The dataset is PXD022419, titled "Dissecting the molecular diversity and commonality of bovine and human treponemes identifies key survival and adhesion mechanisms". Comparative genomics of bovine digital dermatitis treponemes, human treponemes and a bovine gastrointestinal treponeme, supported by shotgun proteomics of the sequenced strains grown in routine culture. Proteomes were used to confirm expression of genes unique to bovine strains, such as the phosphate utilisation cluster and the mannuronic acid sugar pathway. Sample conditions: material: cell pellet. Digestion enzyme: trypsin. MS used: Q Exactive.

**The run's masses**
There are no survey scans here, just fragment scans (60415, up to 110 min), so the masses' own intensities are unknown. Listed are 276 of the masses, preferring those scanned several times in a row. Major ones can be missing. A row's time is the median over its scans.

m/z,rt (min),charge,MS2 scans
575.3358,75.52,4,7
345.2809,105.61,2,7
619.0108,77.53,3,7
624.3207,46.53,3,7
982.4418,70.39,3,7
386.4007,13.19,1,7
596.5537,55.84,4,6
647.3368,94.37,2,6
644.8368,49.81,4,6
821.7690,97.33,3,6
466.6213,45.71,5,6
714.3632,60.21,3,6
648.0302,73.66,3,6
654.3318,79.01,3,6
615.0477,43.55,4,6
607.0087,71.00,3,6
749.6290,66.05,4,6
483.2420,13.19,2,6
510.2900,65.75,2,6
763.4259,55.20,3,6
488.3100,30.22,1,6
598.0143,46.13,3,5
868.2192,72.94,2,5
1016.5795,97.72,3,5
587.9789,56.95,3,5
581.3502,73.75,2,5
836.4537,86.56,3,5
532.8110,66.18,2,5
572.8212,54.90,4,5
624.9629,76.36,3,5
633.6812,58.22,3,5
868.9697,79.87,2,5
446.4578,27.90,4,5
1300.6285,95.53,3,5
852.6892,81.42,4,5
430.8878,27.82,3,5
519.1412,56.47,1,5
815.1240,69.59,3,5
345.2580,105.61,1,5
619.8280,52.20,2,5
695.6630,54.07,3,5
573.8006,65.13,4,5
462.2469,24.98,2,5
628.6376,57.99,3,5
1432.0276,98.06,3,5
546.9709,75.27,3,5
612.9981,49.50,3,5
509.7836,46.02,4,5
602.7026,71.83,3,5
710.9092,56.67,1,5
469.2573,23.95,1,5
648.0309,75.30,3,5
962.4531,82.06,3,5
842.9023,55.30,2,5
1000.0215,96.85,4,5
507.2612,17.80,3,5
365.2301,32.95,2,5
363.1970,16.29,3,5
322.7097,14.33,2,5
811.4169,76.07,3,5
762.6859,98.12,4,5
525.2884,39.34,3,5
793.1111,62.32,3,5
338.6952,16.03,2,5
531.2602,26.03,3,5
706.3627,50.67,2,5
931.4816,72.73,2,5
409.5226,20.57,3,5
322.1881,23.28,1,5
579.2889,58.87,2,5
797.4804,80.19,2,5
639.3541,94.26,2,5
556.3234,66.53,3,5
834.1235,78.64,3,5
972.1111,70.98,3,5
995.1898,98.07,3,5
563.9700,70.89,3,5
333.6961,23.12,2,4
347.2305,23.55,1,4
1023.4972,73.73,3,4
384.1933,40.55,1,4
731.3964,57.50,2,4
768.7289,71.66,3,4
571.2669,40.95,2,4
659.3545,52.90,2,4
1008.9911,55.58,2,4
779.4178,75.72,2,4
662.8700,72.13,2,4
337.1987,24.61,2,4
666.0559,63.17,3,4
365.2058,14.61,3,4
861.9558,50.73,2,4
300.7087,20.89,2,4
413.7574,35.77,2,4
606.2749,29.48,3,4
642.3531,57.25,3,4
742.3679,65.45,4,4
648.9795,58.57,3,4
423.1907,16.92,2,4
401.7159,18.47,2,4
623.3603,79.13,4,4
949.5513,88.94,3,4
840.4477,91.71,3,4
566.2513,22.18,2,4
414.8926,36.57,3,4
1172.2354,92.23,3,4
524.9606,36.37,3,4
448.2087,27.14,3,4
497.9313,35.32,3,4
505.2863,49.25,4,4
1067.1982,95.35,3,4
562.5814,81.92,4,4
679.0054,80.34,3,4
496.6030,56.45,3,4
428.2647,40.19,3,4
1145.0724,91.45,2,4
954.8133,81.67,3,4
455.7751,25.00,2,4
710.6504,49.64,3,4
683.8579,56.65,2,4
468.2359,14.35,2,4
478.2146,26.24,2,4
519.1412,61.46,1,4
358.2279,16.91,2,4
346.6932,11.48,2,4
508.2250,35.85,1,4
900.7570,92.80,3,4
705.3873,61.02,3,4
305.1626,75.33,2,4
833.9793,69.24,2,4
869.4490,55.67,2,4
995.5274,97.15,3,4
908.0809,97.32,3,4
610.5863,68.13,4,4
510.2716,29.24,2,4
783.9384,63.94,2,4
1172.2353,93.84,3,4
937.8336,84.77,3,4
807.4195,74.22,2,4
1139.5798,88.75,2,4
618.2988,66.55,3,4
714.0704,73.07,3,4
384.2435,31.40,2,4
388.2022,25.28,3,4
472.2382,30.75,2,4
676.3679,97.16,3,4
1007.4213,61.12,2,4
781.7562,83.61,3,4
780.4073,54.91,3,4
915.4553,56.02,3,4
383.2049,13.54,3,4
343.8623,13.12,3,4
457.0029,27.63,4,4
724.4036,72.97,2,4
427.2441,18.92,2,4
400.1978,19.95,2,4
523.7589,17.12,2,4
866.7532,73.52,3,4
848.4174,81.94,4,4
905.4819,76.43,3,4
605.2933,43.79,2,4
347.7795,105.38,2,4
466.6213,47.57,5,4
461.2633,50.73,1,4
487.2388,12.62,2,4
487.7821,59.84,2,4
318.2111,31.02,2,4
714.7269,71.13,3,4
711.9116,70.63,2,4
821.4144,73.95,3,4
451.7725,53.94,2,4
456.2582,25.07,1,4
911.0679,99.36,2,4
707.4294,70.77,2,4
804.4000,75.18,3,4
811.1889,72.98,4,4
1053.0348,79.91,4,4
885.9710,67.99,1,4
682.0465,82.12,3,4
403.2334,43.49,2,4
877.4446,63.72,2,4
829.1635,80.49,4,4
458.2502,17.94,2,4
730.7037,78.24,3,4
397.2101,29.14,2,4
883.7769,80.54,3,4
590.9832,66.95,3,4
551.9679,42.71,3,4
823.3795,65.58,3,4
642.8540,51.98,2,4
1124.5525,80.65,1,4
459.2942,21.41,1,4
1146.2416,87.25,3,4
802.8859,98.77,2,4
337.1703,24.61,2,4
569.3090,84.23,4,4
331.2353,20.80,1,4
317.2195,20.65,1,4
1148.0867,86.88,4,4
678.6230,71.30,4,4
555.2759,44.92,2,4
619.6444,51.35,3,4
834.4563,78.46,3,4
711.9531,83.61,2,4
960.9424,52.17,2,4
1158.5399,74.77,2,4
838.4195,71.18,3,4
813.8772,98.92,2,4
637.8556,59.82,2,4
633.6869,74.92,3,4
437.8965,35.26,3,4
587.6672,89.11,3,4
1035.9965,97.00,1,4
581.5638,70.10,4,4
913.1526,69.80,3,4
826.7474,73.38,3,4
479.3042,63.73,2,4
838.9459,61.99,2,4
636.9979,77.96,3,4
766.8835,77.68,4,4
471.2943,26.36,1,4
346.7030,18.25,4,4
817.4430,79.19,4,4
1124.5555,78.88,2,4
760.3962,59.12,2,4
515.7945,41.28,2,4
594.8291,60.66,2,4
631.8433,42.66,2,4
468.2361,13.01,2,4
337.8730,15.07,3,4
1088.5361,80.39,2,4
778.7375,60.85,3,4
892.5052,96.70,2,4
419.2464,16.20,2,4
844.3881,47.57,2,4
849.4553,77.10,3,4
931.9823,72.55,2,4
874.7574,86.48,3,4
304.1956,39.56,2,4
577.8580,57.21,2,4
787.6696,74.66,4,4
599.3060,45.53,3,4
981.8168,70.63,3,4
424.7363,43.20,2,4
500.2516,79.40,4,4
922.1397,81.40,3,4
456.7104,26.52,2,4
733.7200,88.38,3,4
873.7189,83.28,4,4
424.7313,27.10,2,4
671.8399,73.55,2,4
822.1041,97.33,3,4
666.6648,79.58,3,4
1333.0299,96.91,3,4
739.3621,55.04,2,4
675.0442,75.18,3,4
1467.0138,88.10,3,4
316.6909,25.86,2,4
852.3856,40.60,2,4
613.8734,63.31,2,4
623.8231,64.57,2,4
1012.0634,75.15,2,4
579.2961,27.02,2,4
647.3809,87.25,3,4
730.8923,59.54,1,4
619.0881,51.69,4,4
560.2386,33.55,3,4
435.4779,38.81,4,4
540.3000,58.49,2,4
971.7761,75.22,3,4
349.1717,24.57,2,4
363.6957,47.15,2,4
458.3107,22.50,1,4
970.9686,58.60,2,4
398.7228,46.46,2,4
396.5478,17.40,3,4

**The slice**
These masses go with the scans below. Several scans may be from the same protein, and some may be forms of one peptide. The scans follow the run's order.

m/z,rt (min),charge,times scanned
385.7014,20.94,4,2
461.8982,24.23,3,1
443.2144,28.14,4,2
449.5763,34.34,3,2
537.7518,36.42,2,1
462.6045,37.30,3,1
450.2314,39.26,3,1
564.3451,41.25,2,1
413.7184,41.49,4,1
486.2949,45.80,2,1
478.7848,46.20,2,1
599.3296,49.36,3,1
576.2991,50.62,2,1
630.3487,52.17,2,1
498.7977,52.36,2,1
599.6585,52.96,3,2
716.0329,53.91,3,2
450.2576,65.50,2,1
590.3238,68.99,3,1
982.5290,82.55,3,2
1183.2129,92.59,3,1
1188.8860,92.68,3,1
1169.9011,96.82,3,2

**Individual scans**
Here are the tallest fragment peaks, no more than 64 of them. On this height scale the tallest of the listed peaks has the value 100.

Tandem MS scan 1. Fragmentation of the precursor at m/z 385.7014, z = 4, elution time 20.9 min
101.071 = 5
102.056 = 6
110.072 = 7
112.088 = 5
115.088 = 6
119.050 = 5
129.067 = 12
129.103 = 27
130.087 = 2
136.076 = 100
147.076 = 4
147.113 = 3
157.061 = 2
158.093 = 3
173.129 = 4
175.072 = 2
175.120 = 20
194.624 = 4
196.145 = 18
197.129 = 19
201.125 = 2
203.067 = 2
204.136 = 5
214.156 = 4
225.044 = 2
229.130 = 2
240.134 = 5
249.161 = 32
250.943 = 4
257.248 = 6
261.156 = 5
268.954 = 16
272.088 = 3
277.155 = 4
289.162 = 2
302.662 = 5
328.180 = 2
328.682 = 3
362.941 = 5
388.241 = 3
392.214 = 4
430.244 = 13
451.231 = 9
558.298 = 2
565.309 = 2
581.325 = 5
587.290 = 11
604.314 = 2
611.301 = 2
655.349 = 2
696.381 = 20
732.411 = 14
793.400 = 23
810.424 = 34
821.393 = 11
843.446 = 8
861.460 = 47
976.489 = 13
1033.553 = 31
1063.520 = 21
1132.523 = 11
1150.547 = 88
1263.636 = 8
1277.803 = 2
Peak labels: 175.12 is y1, 388.24 is y3, 194.62 is y3++, 130.09 is y3+++, 604.31 is y5, 302.66 is y5++, 732.41 is y6, 861.46 is y7, 976.49 is y8, 1063.52 is y9, 1150.55 is y10, 1263.64 is y11, 277.16 is b2, 158.09 is y1-NH3, 587.29 is y5-NH3, 843.45 is y7-H2O, 1132.52 is y10-H2O, 249.16 is a2, 147.08 is internal SS-CO, 157.06 is internal SS-H2O, 173.13 is internal IS-CO, 175.07 is internal SS, 201.13 is internal IS, 203.07 is internal SD, 102.06 is immonium E, 112.09 is immonium R-NH3, 136.08 is immonium Y
Top hit: LYISSDEKSEGRR [high]
Source protein: Tetratricopeptide repeat protein (Modular protein) (TPHV1_40136, A0A0B7GVW0, Treponema phagedenis)

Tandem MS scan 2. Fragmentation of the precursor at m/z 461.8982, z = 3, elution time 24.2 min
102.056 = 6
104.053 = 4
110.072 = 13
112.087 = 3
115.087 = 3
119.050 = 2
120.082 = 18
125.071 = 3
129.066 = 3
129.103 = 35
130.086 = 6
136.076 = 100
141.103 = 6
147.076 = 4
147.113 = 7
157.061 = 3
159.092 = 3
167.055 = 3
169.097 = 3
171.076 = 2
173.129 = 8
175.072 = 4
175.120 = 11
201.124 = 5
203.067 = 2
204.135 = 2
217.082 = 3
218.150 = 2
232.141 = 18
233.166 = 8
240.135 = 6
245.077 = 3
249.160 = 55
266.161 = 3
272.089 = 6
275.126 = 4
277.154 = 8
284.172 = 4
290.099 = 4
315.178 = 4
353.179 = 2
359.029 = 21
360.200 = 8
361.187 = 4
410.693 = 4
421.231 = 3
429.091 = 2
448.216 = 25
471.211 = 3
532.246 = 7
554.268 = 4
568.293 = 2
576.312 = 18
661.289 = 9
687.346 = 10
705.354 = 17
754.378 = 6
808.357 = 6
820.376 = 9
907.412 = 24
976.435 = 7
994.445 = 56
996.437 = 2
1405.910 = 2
Relative to scan 1, this peptide measures about 156.10 Da lighter. The peaks in common include that scan's b2 and y1. Shifted by that mass: scan 1's y3 to 232.14 (y2 here), y5 to 448.22 (y4 here), y6 to 576.31 (y5 here), y7 to 705.35 (y6 here), y8 to 820.38 (y7 here).
Peak labels: 175.12 is y1, 232.14 is y2, 361.19 is y3, 448.22 is y4, 576.31 is y5, 705.35 is y6, 353.18 is y6++, 820.38 is y7, 410.69 is y7++, 907.41 is y8, 994.45 is y9, 554.27 is y10++, 277.15 is b2, 687.35 is y6-H2O, 976.44 is y9-H2O, 249.16 is a2, 147.08 is internal SS-CO, 157.06 is internal SS-H2O, 173.13 is internal IS-CO, 175.07 is internal SS, 201.12 is internal IS, 203.07 is internal SD, 217.08 is internal SE, 245.08 is internal DE, 272.09 is internal SSD-H2O, 290.10 is internal SSD, 102.06 is immonium E, 112.09 is immonium R-NH3, 136.08 is immonium Y
Top hit: LYISSDEKSEGR [high]
Source protein: Tetratricopeptide repeat protein (Modular protein) (TPHV1_40136, A0A0B7GVW0, Treponema phagedenis)

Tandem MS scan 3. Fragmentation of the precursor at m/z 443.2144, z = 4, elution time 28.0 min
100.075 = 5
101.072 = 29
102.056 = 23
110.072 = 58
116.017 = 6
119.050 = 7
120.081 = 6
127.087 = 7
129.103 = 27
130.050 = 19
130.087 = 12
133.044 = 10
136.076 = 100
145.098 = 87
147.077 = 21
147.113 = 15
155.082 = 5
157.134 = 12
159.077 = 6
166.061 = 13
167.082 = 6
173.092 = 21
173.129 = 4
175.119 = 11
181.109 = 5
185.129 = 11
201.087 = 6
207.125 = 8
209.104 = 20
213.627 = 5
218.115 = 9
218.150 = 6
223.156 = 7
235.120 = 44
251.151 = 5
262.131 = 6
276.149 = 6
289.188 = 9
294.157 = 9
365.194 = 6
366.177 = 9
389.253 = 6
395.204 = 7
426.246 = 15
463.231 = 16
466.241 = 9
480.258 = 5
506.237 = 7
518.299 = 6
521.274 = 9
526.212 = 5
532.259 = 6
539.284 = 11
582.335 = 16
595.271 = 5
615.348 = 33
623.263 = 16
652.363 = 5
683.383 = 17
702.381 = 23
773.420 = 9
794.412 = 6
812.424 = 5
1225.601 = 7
Peak labels: 147.11 is y1, 218.15 is y2, 289.19 is y3, 145.10 is y3++, 426.25 is y4, 213.63 is y4++, 582.34 is y6, 683.38 is y7, 812.42 is y8, 173.09 is b2, 623.26 is b11++, 129.10 is y1-H2O, 130.09 is y1-NH3, 794.41 is y8-H2O, 155.08 is b2-H2O, 159.08 is internal TG, 181.11 is internal HA-CO, 207.13 is internal PH-CO, 209.10 is internal HA, 223.16 is internal HI-CO, 235.12 is internal PH, 251.15 is internal HI, 294.16 is internal GVH, 365.19 is internal GVHA, 366.18 is internal HID, 395.20 is internal TGVH, 463.23 is internal PHID, 526.21 is internal HIDC[Carbamidomethyl], 102.06 is immonium E, 110.07 is immonium H, 133.04 is immonium C(cam), 136.08 is immonium Y
Top hit: TAPHIDC[Carbamidomethyl]YETGVHAAK [high]
Source protein: MlrC domain protein (TPHV1_200006, A0A0B7GYH3, Treponema phagedenis)
Another precursor seems to contribute: LASPETIR (2+, m/z 443.76): 175.12 is y1, 185.13 is b2, 389.25 is y3, 615.35 is y5, 702.38 is y6, 773.42 is y7

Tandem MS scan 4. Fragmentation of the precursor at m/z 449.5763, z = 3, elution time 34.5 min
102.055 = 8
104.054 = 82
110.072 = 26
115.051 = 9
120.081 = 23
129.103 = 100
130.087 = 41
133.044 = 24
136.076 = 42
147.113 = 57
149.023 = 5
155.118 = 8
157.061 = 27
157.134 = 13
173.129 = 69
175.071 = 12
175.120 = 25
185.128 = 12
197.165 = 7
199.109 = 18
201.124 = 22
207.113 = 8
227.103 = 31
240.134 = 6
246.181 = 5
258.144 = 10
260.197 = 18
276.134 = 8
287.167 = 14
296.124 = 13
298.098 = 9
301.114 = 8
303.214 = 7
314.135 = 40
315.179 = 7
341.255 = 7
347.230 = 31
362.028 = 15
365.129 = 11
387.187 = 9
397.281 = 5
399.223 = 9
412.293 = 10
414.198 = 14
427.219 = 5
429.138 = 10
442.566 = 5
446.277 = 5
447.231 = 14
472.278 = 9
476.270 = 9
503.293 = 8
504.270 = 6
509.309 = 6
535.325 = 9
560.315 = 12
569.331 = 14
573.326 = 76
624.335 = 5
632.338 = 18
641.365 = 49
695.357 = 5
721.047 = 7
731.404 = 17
Peak labels: 175.12 is y1, 303.21 is y2, 503.29 is y4, 632.34 is y5, 731.40 is y6, 201.12 is b2, 173.13 is a2, 102.06 is immonium E, 133.04 is immonium C(cam)
Top hit: SLLAAC[Carbamidomethyl]VEAEKR [fairly high]
Source protein: MlrC domain protein (TPHV1_200006, A0A0B7GYH3, Treponema phagedenis)
Another precursor seems to contribute: KVLANDMPESLK (3+, m/z 448.91): 147.11 is y1, 260.20 is y2, 341.26 is b3, 347.23 is y3, 412.29 is b4, 476.27 is y4, 573.33 is y5, 641.37 is b6

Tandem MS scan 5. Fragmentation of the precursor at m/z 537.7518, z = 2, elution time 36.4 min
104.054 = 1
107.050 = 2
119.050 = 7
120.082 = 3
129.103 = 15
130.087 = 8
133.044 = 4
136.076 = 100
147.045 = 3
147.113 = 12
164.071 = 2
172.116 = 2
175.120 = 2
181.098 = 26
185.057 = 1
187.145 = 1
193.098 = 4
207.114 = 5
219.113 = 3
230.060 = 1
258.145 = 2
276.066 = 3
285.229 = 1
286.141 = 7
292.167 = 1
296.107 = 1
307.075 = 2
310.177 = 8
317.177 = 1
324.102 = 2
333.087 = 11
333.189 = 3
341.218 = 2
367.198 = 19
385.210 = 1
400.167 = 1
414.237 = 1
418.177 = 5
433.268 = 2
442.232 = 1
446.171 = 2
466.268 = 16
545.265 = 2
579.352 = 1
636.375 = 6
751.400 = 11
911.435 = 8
Peak labels: 147.11 is y1, 310.18 is y2, 367.20 is y3, 466.27 is y4, 579.35 is y5, 636.38 is y6, 751.40 is y7, 911.44 is y8, 324.10 is b2, 129.10 is y1-H2O, 130.09 is y1-NH3, 292.17 is y2-H2O, 296.11 is a2, 276.07 is internal C[Carbamidomethyl]D, 286.14 is internal DGI, 333.09 is internal C[Carbamidomethyl]DG, 385.21 is internal DGIV, 446.17 is internal C[Carbamidomethyl]DGI, 133.04 is immonium C(cam), 136.08 is immonium Y
Top hit: YC[Carbamidomethyl]DGIVGYK [high]
Source protein: MlrC domain protein (TPHV1_200006, A0A0B7GYH3, Treponema phagedenis)

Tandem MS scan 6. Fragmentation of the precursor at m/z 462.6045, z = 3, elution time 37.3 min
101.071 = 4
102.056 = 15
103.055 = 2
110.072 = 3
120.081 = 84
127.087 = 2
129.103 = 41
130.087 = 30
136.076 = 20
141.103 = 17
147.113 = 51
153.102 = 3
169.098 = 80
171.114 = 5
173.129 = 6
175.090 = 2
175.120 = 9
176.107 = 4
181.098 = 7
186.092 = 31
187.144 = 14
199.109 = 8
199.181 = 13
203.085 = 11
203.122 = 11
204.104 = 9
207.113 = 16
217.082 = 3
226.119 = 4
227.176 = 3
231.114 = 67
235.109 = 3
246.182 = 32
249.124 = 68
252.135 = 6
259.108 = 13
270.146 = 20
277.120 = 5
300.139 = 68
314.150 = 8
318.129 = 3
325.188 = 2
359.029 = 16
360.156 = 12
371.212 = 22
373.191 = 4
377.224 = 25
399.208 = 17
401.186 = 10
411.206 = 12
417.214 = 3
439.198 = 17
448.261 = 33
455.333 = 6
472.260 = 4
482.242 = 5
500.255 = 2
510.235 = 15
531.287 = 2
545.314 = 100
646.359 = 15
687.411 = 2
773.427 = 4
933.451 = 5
Peak labels: 175.12 is y1, 531.29 is y4, 773.43 is y6, 933.45 is y7, 227.18 is b2, 199.18 is a2, 102.06 is immonium E
Top hit: LIIIC[Carbamidomethyl]NKENLR [fairly high]
Source protein: OmpA family protein (FUT82_08765, A0A0B7GWQ9, Treponema phagedenis)

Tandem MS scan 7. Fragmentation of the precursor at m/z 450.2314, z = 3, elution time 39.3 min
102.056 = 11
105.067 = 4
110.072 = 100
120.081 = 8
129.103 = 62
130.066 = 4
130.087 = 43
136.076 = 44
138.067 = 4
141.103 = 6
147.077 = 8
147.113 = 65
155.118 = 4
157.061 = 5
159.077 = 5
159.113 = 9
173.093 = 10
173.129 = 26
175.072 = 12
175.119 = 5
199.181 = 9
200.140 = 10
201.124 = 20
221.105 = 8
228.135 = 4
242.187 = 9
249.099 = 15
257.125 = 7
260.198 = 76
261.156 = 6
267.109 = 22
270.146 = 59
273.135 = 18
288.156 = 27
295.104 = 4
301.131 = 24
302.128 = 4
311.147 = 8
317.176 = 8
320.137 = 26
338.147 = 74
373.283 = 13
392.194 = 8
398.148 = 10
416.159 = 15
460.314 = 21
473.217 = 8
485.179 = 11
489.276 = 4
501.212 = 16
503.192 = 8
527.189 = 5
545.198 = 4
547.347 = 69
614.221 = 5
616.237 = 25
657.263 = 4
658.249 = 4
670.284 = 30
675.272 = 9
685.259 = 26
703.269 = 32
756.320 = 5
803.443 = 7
Peak labels: 147.11 is y1, 260.20 is y2, 373.28 is y3, 460.31 is y4, 547.35 is y5, 338.15 is b3, 501.21 is b4, 616.24 is b5, 703.27 is b6, 129.10 is y1-H2O, 130.09 is y1-NH3, 242.19 is y2-H2O, 320.14 is b3-H2O, 685.26 is b6-H2O, 173.09 is a2, 473.22 is a4, 675.27 is a6, 147.08 is internal SS-CO, 157.06 is internal SS-H2O, 173.13 is internal SI-CO, 175.07 is internal SS, 201.12 is internal SI, 249.10 is internal EH-H2O, 267.11 is internal EH, 270.15 is internal SSI-H2O, 273.14 is internal HY-CO, 288.16 is internal SSI, 301.13 is internal HY, 416.16 is internal HYD, 503.19 is internal HYDS, 545.20 is internal EHYD, 102.06 is immonium E, 110.07 is immonium H, 136.08 is immonium Y
Top hit: AEHYDSVSSILK [high]
Source protein: MlrC domain protein (TPHV1_200006, A0A0B7GYH3, Treponema phagedenis)

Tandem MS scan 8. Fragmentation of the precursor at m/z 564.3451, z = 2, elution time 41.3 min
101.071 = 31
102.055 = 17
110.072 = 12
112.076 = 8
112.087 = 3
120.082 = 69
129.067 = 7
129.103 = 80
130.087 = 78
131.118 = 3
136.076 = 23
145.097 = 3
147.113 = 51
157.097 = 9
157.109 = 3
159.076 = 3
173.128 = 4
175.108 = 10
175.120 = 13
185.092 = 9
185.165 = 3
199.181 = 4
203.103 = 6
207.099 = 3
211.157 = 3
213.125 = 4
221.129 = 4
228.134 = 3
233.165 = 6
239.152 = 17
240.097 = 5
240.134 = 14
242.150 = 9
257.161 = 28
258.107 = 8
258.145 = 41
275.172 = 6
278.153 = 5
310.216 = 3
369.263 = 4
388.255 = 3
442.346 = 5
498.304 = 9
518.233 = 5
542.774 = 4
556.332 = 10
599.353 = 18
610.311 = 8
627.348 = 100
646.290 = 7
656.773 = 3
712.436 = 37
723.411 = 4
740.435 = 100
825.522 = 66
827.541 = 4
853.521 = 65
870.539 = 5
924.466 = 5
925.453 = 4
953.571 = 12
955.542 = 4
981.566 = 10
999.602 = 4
Peak labels: 147.11 is y1, 275.17 is y2, 388.26 is y3, 369.26 is b3, 498.30 is b4, 627.35 is b5, 740.44 is b6, 853.52 is b7, 981.57 is b8, 129.10 is y1-H2O, 130.09 is y1-NH3, 257.16 is y2-H2O, 258.15 is y2-NH3, 953.57 is y8-H2O, 239.15 is b2-NH3, 610.31 is b5-NH3, 723.41 is b6-NH3, 599.35 is a5, 712.44 is a6, 825.52 is a7, 242.15 is internal LQ, 101.07 is immonium Q, 102.06 is immonium E, 112.09 is immonium R-NH3
Top hit: RVLEELLQK [high]
Source protein: Tetratricopeptide repeat protein (Modular protein) (TPHV1_40136, A0A0B7GVW0, Treponema phagedenis)

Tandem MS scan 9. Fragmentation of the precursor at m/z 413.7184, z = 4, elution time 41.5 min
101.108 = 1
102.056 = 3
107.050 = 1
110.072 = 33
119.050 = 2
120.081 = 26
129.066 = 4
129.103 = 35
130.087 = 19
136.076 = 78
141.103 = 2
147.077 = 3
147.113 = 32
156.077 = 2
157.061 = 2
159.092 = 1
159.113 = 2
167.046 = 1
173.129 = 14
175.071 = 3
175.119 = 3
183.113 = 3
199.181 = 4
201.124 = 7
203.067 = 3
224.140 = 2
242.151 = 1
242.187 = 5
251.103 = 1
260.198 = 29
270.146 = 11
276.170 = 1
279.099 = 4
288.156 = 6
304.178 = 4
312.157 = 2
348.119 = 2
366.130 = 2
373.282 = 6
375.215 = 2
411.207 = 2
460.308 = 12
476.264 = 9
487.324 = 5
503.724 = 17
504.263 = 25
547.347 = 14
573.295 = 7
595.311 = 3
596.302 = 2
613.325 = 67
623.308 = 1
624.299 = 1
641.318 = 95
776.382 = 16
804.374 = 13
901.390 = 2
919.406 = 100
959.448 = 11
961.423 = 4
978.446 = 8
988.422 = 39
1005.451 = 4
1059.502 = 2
Against scan 7, the neutral mass is about 303.17 Da heavier. Shared peaks include scan 7's y1, y2, y3 and y5. Moved by the same mass: scan 7's b3 to 641.32 (b5 here), b5 to 919.41 (b7 here).
Peak labels: 147.11 is y1, 260.20 is y2, 373.28 is y3, 547.35 is y5, 304.18 is b2, 375.22 is b3, 504.26 is b4, 641.32 is b5, 919.41 is b7, 503.72 is b8++, 129.10 is y1-H2O, 130.09 is y1-NH3, 242.19 is y2-H2O, 623.31 is b5-H2O, 312.16 is b5-H2O++, 901.39 is b7-H2O, 988.42 is b8-H2O, 476.26 is a4, 613.33 is a5, 147.08 is internal SS-CO, 157.06 is internal SS-H2O, 173.13 is internal SI-CO, 175.07 is internal SS, 183.11 is internal SI-H2O, 201.12 is internal SI, 203.07 is internal DS, 251.10 is internal YD-CO, 270.15 is internal SSI-H2O, 279.10 is internal YD, 288.16 is internal SSI, 348.12 is internal YDS-H2O, 366.13 is internal YDS, 101.11 is immonium K, 102.06 is immonium E, 110.07 is immonium H, 120.08 is immonium F, 136.08 is immonium Y
Top hit: FRAEHYDSVSSILK [high]
Source protein: MlrC domain protein (TPHV1_200006, A0A0B7GYH3, Treponema phagedenis)

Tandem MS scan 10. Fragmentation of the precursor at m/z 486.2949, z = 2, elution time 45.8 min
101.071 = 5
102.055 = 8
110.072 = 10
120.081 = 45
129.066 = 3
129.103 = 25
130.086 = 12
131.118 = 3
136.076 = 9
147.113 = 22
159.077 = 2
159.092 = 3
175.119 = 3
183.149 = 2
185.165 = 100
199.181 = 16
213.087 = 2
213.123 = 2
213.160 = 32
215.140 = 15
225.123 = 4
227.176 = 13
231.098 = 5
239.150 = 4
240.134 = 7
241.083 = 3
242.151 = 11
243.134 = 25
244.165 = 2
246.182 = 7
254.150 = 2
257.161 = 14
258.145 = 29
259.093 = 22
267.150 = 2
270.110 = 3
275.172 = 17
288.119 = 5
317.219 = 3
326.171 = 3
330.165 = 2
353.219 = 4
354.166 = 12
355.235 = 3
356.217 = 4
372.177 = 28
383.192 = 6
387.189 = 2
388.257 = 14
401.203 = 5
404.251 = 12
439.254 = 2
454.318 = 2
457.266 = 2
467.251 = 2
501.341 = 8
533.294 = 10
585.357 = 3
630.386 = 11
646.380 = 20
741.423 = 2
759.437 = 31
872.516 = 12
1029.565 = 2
Relative to scan 8, the neutral mass is about 156.10 Da lighter. Shared peaks include scan 8's y1, y2 and y3. Moved by the same mass: that scan's b3 to 213.16 (b2 here).
Peak labels: 147.11 is y1, 275.17 is y2, 388.26 is y3, 501.34 is y4, 630.39 is y5, 872.52 is y7, 213.16 is b2, 129.10 is y1-H2O, 130.09 is y1-NH3, 257.16 is y2-H2O, 258.15 is y2-NH3, 741.42 is y6-H2O, 185.17 is a2, 199.18 is internal LL-CO, 215.14 is internal LE-CO, 225.12 is internal LE-H2O, 227.18 is internal LL, 231.10 is internal EE-CO, 241.08 is internal EE-H2O, 242.15 is internal LQ, 243.13 is internal LE, 259.09 is internal EE, 354.17 is internal LEE-H2O, 355.24 is internal LLQ, 356.22 is internal ELL, 372.18 is internal LEE, 101.07 is immonium Q, 102.06 is immonium E
Top hit: VLEELLQK [high]
Source protein: Tetratricopeptide repeat protein (Modular protein) (TPHV1_40136, A0A0B7GVW0, Treponema phagedenis)
Another precursor seems to contribute: VLILESAVK (2+, m/z 486.31): 246.18 is y2, 317.22 is y3, 404.25 is y4, 533.29 is y5, 646.38 is y6

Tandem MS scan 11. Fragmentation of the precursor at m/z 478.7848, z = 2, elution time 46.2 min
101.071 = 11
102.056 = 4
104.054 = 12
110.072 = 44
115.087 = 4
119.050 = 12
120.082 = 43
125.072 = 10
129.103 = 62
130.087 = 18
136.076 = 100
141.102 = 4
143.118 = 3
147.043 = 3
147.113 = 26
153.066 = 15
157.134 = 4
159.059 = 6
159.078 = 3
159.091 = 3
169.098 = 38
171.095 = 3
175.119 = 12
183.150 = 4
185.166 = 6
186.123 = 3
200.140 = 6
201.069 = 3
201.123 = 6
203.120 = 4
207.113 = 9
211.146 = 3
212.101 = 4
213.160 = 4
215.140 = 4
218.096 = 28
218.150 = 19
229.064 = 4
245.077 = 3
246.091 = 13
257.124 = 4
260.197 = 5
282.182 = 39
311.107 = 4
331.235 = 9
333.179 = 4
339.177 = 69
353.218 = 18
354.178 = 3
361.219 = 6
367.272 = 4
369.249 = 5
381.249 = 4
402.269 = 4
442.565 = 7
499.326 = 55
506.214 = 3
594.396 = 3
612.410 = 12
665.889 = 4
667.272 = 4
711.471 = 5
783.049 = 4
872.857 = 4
Peak labels: 147.11 is y1, 218.15 is y2, 331.24 is y3, 402.27 is y4, 499.33 is y5, 612.41 is y6, 246.09 is b2, 129.10 is y1-H2O, 130.09 is y1-NH3, 200.14 is y2-H2O, 201.12 is y2-NH3, 229.06 is b2-NH3, 218.10 is a2, 282.18 is internal LPA, 353.22 is internal PAIA, 381.25 is internal VLPA, 104.05 is immonium M
Top hit: NMVLPAIAK [high]
Source protein: OmpA family protein (FUT82_08765, A0A0B7GWQ9, Treponema phagedenis)

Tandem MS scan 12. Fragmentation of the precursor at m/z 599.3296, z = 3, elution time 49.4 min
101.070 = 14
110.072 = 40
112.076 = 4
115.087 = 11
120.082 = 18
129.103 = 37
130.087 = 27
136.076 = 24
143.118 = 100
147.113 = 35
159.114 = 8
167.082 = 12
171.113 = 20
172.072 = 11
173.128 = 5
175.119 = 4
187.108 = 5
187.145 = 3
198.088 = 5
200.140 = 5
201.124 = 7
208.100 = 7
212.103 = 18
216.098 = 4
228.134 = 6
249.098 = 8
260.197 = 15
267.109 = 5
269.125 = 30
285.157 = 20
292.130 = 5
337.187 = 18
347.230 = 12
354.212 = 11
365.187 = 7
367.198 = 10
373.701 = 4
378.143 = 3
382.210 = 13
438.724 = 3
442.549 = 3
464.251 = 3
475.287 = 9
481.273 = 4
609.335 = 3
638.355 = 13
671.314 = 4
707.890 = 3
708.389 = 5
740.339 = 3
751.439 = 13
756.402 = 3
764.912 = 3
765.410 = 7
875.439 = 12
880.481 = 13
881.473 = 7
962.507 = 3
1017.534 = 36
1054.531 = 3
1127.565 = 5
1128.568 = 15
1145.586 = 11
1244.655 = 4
Peak labels: 147.11 is y1, 260.20 is y2, 347.23 is y3, 475.29 is y4, 638.36 is y5, 751.44 is y6, 880.48 is y7, 1017.53 is y8, 1145.59 is y9, 1244.66 is y10, 707.89 is y12++, 764.91 is y13++, 171.11 is b2, 382.21 is b4, 129.10 is y1-H2O, 130.09 is y1-NH3, 1128.57 is y9-NH3, 756.40 is y13-NH3++, 365.19 is b4-NH3, 143.12 is a2, 354.21 is a4, 172.07 is internal NG, 173.13 is internal SL-CO, 198.09 is internal QS-H2O, 200.14 is internal VQ-CO, 201.12 is internal SL, 212.10 is internal PN, 216.10 is internal QS, 228.13 is internal VQ, 249.10 is internal HE-H2O, 267.11 is internal HE, 269.13 is internal PNG, 285.16 is internal NGL, 292.13 is internal YQ, 609.34 is internal PNGLVQ, 101.07 is immonium Q, 110.07 is immonium H, 136.08 is immonium Y
Top hit: AVPNGLVQHELYQSLK [high]
Source protein: MlrC domain protein (TPHV1_200006, A0A0B7GYH3, Treponema phagedenis)

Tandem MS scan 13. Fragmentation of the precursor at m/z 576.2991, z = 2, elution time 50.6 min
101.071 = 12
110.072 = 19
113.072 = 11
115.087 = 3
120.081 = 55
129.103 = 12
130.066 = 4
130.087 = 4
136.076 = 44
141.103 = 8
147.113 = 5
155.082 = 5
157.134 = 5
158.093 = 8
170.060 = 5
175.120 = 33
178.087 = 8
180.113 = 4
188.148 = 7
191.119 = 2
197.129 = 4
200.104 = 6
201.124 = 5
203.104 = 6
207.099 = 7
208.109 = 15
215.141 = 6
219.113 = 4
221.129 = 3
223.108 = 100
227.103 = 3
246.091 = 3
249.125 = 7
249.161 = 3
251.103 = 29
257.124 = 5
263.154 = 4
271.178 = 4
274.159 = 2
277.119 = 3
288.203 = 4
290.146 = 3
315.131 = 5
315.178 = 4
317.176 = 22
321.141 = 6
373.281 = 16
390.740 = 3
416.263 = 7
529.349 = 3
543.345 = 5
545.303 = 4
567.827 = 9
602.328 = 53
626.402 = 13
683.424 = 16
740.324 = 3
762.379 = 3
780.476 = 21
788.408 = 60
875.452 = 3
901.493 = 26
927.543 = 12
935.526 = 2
Peak labels: 175.12 is y1, 288.20 is y2, 416.26 is y3, 545.30 is y4, 602.33 is y5, 788.41 is y6, 901.49 is y7, 251.10 is b2, 158.09 is y1-NH3, 271.18 is y2-NH3, 223.11 is a2, 315.13 is internal GEQ, 101.07 is immonium Q, 136.08 is immonium Y
Top hit: SYLWGEQIR [high]
Source protein: Glycosyltransferase (FUT82_00125, A0A0B7GTY2, Treponema phagedenis)
Another precursor seems to contribute: QPFPGPGLAIR (2+, m/z 576.83): 529.35 is y5, 626.40 is y6, 683.42 is y7, 780.48 is y8, 927.54 is y9

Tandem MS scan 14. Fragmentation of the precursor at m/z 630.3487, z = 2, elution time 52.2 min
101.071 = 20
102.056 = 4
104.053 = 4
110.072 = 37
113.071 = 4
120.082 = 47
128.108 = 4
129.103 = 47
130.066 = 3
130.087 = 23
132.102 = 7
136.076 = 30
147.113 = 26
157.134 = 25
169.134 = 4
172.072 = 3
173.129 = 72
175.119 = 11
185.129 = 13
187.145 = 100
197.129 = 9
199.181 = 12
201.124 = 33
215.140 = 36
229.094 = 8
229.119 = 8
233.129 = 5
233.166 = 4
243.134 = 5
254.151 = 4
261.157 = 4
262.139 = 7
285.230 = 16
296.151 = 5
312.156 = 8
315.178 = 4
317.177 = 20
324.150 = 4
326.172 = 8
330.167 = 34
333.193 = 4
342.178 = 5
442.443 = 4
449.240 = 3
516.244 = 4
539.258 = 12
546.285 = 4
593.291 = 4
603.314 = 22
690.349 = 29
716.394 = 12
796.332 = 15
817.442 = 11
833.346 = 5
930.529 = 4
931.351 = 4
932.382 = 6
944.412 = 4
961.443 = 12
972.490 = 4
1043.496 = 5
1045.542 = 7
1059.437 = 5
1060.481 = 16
Peak labels: 147.11 is y1, 262.14 is y2, 546.29 is y5, 603.31 is y6, 716.39 is y7, 817.44 is y8, 930.53 is y9, 1045.54 is y10, 215.14 is b2, 330.17 is b3, 129.10 is y1-H2O, 130.09 is y1-NH3, 197.13 is b2-H2O, 312.16 is b3-H2O, 187.15 is a2, 229.09 is internal GGN, 342.18 is internal IGGN
Top hit: TLDITIGGNLDK [high]
Source protein: MlrC domain protein (TPHV1_200006, A0A0B7GYH3, Treponema phagedenis)

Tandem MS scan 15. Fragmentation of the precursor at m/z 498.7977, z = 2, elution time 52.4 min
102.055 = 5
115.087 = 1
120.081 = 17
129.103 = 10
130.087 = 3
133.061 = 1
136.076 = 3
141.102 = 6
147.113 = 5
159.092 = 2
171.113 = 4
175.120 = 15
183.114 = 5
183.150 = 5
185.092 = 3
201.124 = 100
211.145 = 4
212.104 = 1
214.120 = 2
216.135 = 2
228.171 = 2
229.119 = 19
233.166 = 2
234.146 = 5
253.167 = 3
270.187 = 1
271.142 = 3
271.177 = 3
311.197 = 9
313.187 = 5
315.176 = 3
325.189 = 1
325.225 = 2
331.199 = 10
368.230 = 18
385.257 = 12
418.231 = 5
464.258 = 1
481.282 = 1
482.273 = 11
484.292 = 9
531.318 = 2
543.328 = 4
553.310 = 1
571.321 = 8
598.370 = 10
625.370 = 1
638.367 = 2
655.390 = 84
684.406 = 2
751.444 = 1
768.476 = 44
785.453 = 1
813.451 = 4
Peak labels: 175.12 is y1, 385.26 is y3, 598.37 is y5, 655.39 is y6, 768.48 is y7, 229.12 is b2, 271.18 is y2-NH3, 368.23 is y3-NH3, 482.27 is y4-NH3, 638.37 is y6-NH3, 751.44 is y7-NH3, 201.12 is a2, 171.11 is internal IG, 183.15 is internal PL-CO, 211.15 is internal PL, 212.10 is internal NP, 214.12 is internal VN, 271.14 is internal GVN, 325.19 is internal NPL
Top hit: DIIGVNPLR [high]
Source protein: OmpA family protein (FUT82_08765, A0A0B7GWQ9, Treponema phagedenis)
Another precursor seems to contribute: IRVDSIEFLSPSK (3+, m/z 497.61): 147.11 is y1, 234.15 is y2, 331.20 is y3, 418.23 is y4, 484.29 is b4, 531.32 is y5, 571.32 is b5, 684.41 is b6, 813.45 is b7

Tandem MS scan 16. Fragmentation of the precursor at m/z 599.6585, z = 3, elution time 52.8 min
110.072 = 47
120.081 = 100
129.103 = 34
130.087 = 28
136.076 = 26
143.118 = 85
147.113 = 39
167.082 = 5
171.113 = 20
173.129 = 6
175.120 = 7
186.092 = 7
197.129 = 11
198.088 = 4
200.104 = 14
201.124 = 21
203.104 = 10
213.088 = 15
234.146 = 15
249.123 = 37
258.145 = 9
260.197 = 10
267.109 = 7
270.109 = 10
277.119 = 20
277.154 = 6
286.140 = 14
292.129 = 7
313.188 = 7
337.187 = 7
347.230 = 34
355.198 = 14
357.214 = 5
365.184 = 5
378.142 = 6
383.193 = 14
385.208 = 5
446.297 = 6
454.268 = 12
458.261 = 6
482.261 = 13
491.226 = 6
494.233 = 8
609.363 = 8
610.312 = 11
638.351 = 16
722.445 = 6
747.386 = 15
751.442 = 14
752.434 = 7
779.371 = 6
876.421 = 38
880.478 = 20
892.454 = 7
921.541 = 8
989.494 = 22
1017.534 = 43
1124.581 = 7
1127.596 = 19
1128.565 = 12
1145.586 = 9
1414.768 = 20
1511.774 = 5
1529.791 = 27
Against scan 12, this peptide measures about 0.99 Da heavier. Shared peaks include scan 12's y1, y2, y3, y5, y6, y7, y8 and y9. Moved by the same mass: scan 12's b4 to 383.19.
Peak labels: 147.11 is y1, 260.20 is y2, 347.23 is y3, 638.35 is y5, 751.44 is y6, 880.48 is y7, 1017.53 is y8, 1145.59 is y9, 1414.77 is y12, 1529.79 is y13, 171.11 is b2, 383.19 is b4, 129.10 is y1-H2O, 130.09 is y1-NH3, 458.26 is y4-NH3, 1127.60 is y9-H2O, 1128.57 is y9-NH3, 1511.77 is y13-H2O, 365.18 is b4-H2O, 143.12 is a2, 355.20 is a4, 173.13 is internal SL-CO, 197.13 is internal VP, 201.12 is internal SL, 213.09 is internal PN[Deamidated], 267.11 is internal HE, 270.11 is internal PN[Deamidated]G, 277.15 is internal LY, 286.14 is internal N[Deamidated]GL, 292.13 is internal YQ, 385.21 is internal N[Deamidated]GLV, 482.26 is internal PN[Deamidated]GLV, 494.23 is internal VQHE, 110.07 is immonium H, 136.08 is immonium Y
Top hit: AVPN[Deamidated]GLVQHELYQSLK [high]
Source protein: MlrC domain protein (TPHV1_200006, A0A0B7GYH3, Treponema phagedenis)

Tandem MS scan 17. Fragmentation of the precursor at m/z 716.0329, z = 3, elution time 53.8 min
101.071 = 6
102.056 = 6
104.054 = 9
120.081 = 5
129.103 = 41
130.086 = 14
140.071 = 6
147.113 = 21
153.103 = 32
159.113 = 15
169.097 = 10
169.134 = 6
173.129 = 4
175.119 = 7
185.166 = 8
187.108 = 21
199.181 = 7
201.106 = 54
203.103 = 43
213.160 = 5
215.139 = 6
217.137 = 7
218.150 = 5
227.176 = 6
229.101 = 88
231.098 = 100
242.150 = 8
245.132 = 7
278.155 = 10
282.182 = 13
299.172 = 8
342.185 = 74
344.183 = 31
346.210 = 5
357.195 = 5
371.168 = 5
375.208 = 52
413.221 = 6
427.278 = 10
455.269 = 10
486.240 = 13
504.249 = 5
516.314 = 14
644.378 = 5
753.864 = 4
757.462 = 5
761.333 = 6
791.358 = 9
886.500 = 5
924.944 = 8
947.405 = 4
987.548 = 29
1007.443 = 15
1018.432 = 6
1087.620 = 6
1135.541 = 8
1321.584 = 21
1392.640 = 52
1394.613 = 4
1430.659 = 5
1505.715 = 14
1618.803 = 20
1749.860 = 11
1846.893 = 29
Peak labels: 147.11 is y1, 278.16 is y2, 375.21 is y3, 504.25 is y4, 791.36 is y7, 1007.44 is y9, 1135.54 is y10, 1321.58 is y12, 1392.64 is y13, 1505.72 is y14, 1618.80 is y15, 1749.86 is y16, 1846.89 is y17, 187.11 is b2, 129.10 is y1-H2O, 130.09 is y1-NH3, 357.20 is y3-H2O, 486.24 is y4-H2O, 169.10 is b2-H2O, 282.18 is b3-H2O, 159.11 is a2, 242.15 is internal IAG, 342.19 is internal IPM, 455.27 is internal IPML, 102.06 is immonium E, 104.05 is immonium M
Top hit: VSIPMLIAGEKSESAEEPMK [high]
Source protein: MlrC domain protein (TPHV1_200006, A0A0B7GYH3, Treponema phagedenis)
Another precursor seems to contribute: TELVTELQGLQAK (2+, m/z 715.40): 218.15 is y2, 231.10 is b2, 344.18 is b3, 346.21 is y3, 516.31 is y5, 644.38 is y6, 757.46 is y7, 886.50 is y8, 987.55 is y9

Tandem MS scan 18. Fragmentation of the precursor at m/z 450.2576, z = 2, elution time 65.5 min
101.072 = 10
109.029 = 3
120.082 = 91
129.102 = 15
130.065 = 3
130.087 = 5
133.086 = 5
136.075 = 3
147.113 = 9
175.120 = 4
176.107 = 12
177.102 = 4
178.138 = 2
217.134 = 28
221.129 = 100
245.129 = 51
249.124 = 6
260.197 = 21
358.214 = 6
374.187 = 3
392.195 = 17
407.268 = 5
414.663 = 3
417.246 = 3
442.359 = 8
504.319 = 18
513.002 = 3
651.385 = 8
Peak labels: 147.11 is y1, 260.20 is y2, 407.27 is y3, 504.32 is y4, 651.39 is y5, 249.12 is b2, 129.10 is y1-H2O, 130.09 is y1-NH3, 221.13 is a2, 217.13 is internal FP-CO, 245.13 is internal FP, 358.21 is internal PFL, 392.20 is internal FFP, 120.08 is immonium F
Top hit: TFFPFLK [high]
Source protein: Glycosyltransferase (FUT82_00125, A0A0B7GTY2, Treponema phagedenis)

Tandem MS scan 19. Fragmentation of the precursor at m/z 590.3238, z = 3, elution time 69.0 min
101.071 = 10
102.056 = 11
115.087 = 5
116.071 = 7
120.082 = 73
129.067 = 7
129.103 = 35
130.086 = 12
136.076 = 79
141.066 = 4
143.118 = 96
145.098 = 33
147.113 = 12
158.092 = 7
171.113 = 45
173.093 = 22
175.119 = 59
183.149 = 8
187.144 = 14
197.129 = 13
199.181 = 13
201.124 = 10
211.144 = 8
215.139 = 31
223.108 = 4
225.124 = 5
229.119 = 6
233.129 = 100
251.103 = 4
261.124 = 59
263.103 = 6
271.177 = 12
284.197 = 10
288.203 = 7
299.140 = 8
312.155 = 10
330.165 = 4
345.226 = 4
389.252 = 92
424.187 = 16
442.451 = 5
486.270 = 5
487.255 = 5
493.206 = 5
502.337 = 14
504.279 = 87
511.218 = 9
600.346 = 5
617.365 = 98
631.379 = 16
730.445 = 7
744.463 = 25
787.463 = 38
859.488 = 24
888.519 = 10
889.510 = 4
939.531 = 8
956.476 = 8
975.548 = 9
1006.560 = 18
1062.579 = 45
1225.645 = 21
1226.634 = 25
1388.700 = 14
Peak labels: 175.12 is y1, 288.20 is y2, 389.25 is y3, 504.28 is y4, 617.37 is y5, 730.45 is y6, 787.46 is y7, 888.52 is y8, 975.55 is y9, 1062.58 is y10, 1225.65 is y11, 1388.70 is y12, 171.11 is b2, 284.20 is b3, 158.09 is y1-NH3, 271.18 is y2-NH3, 486.27 is y4-H2O, 487.26 is y4-NH3, 143.12 is a2, 183.15 is internal LP-CO, 187.14 is internal TL-CO, 197.13 is internal TL-H2O, 201.12 is internal ID-CO, 211.14 is internal LP, 215.14 is internal TL, 223.11 is internal YS-CO, 229.12 is internal ID, 233.13 is internal PY-CO, 251.10 is internal YS, 261.12 is internal PY, 312.16 is internal IDT-H2O, 330.17 is internal IDT, 424.19 is internal PYY, 511.22 is internal PYYS, 136.08 is immonium Y
Top hit: GLLPYYSSTGIIDTLR [high]
Source protein: MlrC domain protein (TPHV1_200006, A0A0B7GYH3, Treponema phagedenis)
Another precursor seems to contribute: TAFDIETLLR (2+, m/z 589.83): 173.09 is b2, 502.34 is y4, 631.38 is y5, 744.46 is y6, 859.49 is y7, 1006.56 is y8

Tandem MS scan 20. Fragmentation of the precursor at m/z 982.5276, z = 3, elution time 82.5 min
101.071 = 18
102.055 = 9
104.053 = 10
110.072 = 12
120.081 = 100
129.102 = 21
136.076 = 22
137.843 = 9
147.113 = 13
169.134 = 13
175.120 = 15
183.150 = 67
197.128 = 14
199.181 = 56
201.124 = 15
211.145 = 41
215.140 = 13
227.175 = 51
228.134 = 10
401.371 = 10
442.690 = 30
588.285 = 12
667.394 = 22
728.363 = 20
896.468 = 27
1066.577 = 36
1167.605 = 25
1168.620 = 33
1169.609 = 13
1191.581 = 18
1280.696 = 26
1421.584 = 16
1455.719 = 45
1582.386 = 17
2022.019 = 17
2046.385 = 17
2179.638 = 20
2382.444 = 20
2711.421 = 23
Peak labels: 175.12 is y1, 667.39 is y5, 896.47 is y7, 1066.58 is y9, 1167.61 is y10, 1280.70 is y11, 227.18 is b2, 1455.72 is b14, 728.36 is b14++, 2022.02 is y18-H2O, 199.18 is a2, 183.15 is internal PI-CO, 197.13 is internal IT-H2O, 201.12 is internal IS, 211.15 is internal PI, 215.14 is internal IT, 228.13 is internal IN, 102.06 is immonium E, 110.07 is immonium H, 120.08 is immonium F
Top hit: ILVGGISHESNSFNPIITGINDFVVFR [fairly high]
Source protein: MlrC domain protein (TPHV1_200006, A0A0B7GYH3, Treponema phagedenis)

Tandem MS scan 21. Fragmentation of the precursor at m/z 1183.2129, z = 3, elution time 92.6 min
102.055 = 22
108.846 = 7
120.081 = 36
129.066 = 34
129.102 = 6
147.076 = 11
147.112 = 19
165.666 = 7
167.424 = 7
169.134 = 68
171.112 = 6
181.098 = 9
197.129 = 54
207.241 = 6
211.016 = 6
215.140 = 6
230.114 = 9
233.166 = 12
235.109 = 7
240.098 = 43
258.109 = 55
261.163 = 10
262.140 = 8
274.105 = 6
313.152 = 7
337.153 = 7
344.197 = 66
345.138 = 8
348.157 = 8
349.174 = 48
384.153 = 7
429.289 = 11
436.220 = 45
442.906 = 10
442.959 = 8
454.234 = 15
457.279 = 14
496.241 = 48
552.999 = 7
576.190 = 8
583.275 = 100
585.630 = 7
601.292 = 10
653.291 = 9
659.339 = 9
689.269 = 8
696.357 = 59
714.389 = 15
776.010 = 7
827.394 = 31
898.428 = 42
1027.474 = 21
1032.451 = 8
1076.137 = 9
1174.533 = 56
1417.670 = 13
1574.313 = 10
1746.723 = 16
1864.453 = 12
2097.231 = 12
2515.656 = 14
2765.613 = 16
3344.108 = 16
Peak labels: 147.11 is y1, 262.14 is y2, 349.17 is y3, 496.24 is y4, 583.28 is y5, 696.36 is y6, 827.39 is y7, 898.43 is y8, 1027.47 is y9, 1174.53 is y10, 258.11 is b2, 454.23 is b4, 601.29 is b5, 714.39 is b6, 129.10 is y1-H2O, 240.10 is b2-H2O, 337.15 is b3-H2O, 436.22 is b4-H2O, 102.06 is a1, 230.11 is a2, 129.07 is internal AG, 169.13 is internal PV-CO, 197.13 is internal PV, 235.11 is internal SF, 274.11 is internal TGD, 313.15 is internal NPT, 344.20 is internal PVF, 345.14 is internal ATGD, 348.16 is internal FEA, 384.15 is internal GDNP, 457.28 is internal PVFI, 659.34 is internal PVFISD, 120.08 is immonium F
Top hit: EQPVFISDSGDNPTAGATGDATELFEAMLSFSDK [fairly high]
Source protein: MlrC domain protein (TPHV1_200006, A0A0B7GYH3, Treponema phagedenis)

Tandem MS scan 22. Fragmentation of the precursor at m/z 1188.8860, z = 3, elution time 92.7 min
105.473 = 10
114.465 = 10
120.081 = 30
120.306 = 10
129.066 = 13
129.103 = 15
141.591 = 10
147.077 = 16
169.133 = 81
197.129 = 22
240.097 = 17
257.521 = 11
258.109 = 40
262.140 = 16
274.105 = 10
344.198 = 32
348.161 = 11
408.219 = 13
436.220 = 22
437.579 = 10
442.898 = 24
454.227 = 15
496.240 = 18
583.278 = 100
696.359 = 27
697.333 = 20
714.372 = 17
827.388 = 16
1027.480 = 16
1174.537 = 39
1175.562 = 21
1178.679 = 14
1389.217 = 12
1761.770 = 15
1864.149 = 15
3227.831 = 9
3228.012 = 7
Peak labels: 262.14 is y2, 496.24 is y4, 583.28 is y5, 696.36 is y6, 827.39 is y7, 1027.48 is y9, 1174.54 is y10, 258.11 is b2, 454.23 is b4, 714.37 is b6, 129.10 is y1-H2O, 240.10 is b2-H2O, 436.22 is b4-H2O, 129.07 is internal AG, 169.13 is internal PV-CO, 197.13 is internal PV, 274.11 is internal TGD, 344.20 is internal PVF, 120.08 is immonium F
Top hit: EQPVFISDSGDNP[Oxidation]TAGATGDATELFEAMLSFSDK as its M+1 isotope [fairly high]
Source protein: MlrC domain protein (TPHV1_200006, A0A0B7GYH3, Treponema phagedenis)

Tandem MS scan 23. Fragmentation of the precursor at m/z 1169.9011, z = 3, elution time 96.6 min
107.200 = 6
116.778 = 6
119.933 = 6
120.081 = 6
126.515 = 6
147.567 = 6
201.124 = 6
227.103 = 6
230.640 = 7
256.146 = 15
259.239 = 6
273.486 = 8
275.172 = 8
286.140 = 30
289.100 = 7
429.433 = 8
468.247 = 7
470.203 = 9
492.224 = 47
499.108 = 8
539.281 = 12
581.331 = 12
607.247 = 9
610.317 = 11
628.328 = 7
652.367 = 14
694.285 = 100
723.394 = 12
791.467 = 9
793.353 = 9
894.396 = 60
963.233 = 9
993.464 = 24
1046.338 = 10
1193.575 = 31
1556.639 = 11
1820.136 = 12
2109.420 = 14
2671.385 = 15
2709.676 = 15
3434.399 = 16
Peak labels: 275.17 is y2, 492.22 is y4, 607.25 is y5, 694.29 is y6, 793.35 is y7, 894.40 is y8, 993.46 is y9, 1193.58 is y11, 286.14 is b3, 628.33 is b7, 610.32 is b7-H2O, 723.39 is b8-H2O, 201.12 is internal SI, 470.20 is internal PWAD, 120.08 is immonium F
Top hit: DGILAASILLGFPWADC[Carbamidomethyl]EDNGVSIVTVSDGC[Carbamidomethyl]QK [fairly high]
Source protein: MlrC domain protein (TPHV1_200006, A0A0B7GYH3, Treponema phagedenis)

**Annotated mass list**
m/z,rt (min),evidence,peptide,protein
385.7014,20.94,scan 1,LYISSDEKSEGRR,Tetratricopeptide repeat protein (Modular protein) (A0A0B7GVW0)
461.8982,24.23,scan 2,LYISSDEKSEGR,Tetratricopeptide repeat protein (Modular protein) (A0A0B7GVW0)
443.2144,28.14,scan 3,TAPHIDC[Carbamidomethyl]YETGVHAAK,MlrC domain protein (A0A0B7GYH3)
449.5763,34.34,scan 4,SLLAAC[Carbamidomethyl]VEAEKR,MlrC domain protein (A0A0B7GYH3)
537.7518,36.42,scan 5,YC[Carbamidomethyl]DGIVGYK,MlrC domain protein (A0A0B7GYH3)
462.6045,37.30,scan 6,LIIIC[Carbamidomethyl]NKENLR,OmpA family protein (A0A0B7GWQ9)
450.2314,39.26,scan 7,AEHYDSVSSILK,MlrC domain protein (A0A0B7GYH3)
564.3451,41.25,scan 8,RVLEELLQK,Tetratricopeptide repeat protein (Modular protein) (A0A0B7GVW0)
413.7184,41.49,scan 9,FRAEHYDSVSSILK,MlrC domain protein (A0A0B7GYH3)
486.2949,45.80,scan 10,VLEELLQK,Tetratricopeptide repeat protein (Modular protein) (A0A0B7GVW0)
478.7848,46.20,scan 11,NMVLPAIAK,OmpA family protein (A0A0B7GWQ9)
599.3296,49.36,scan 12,AVPNGLVQHELYQSLK,MlrC domain protein (A0A0B7GYH3)
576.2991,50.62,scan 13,SYLWGEQIR,Glycosyltransferase (A0A0B7GTY2)
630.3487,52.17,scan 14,TLDITIGGNLDK,MlrC domain protein (A0A0B7GYH3)
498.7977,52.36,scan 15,DIIGVNPLR,OmpA family protein (A0A0B7GWQ9)
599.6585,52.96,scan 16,AVPN[Deamidated]GLVQHELYQSLK,MlrC domain protein (A0A0B7GYH3)
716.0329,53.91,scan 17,VSIPMLIAGEKSESAEEPMK,MlrC domain protein (A0A0B7GYH3)
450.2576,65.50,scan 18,TFFPFLK,Glycosyltransferase (A0A0B7GTY2)
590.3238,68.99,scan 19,GLLPYYSSTGIIDTLR,MlrC domain protein (A0A0B7GYH3)
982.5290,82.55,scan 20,ILVGGISHESNSFNPIITGINDFVVFR,MlrC domain protein (A0A0B7GYH3)
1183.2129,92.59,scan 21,EQPVFISDSGDNPTAGATGDATELFEAMLSFSDK,MlrC domain protein (A0A0B7GYH3)
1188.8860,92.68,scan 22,EQPVFISDSGDNP[Oxidation]TAGATGDATELFEAMLSFSDK as its M+1 isotope,MlrC domain protein (A0A0B7GYH3)
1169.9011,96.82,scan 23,DGILAASILLGFPWADC[Carbamidomethyl]EDNGVSIVTVSDGC[Carbamidomethyl]QK,MlrC domain protein (A0A0B7GYH3)

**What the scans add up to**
- Scans 1, 2, 8 and 10: 4 peptides of Tetratricopeptide repeat protein (Modular protein) (TPHV1_40136, A0A0B7GVW0, Treponema phagedenis). These scans cover residues 963-983 of its 1000 residues.
- Scans 3, 4, 5, 7, 9, 12, 14, 16, 17, 19, 20, 21, 22 and 23: 12 peptides of MlrC domain protein (TPHV1_200006, A0A0B7GYH3, Treponema phagedenis). These scans cover residues 3-29, 37-52, 66-81, 150-174, 191-255, 277-290, 300-333 and 363-374 of its 492 residues.
- Scans 6, 11 and 15: 3 peptides of OmpA family protein (FUT82_08765, A0A0B7GWQ9, Treponema phagedenis). These scans cover residues 201-209, 227-235 and 274-284 of its 437 residues.
- Scans 13 and 18: 2 peptides of Glycosyltransferase (FUT82_00125, A0A0B7GTY2, Treponema phagedenis). These scans cover residues 225-233 and 280-286 of its 328 residues.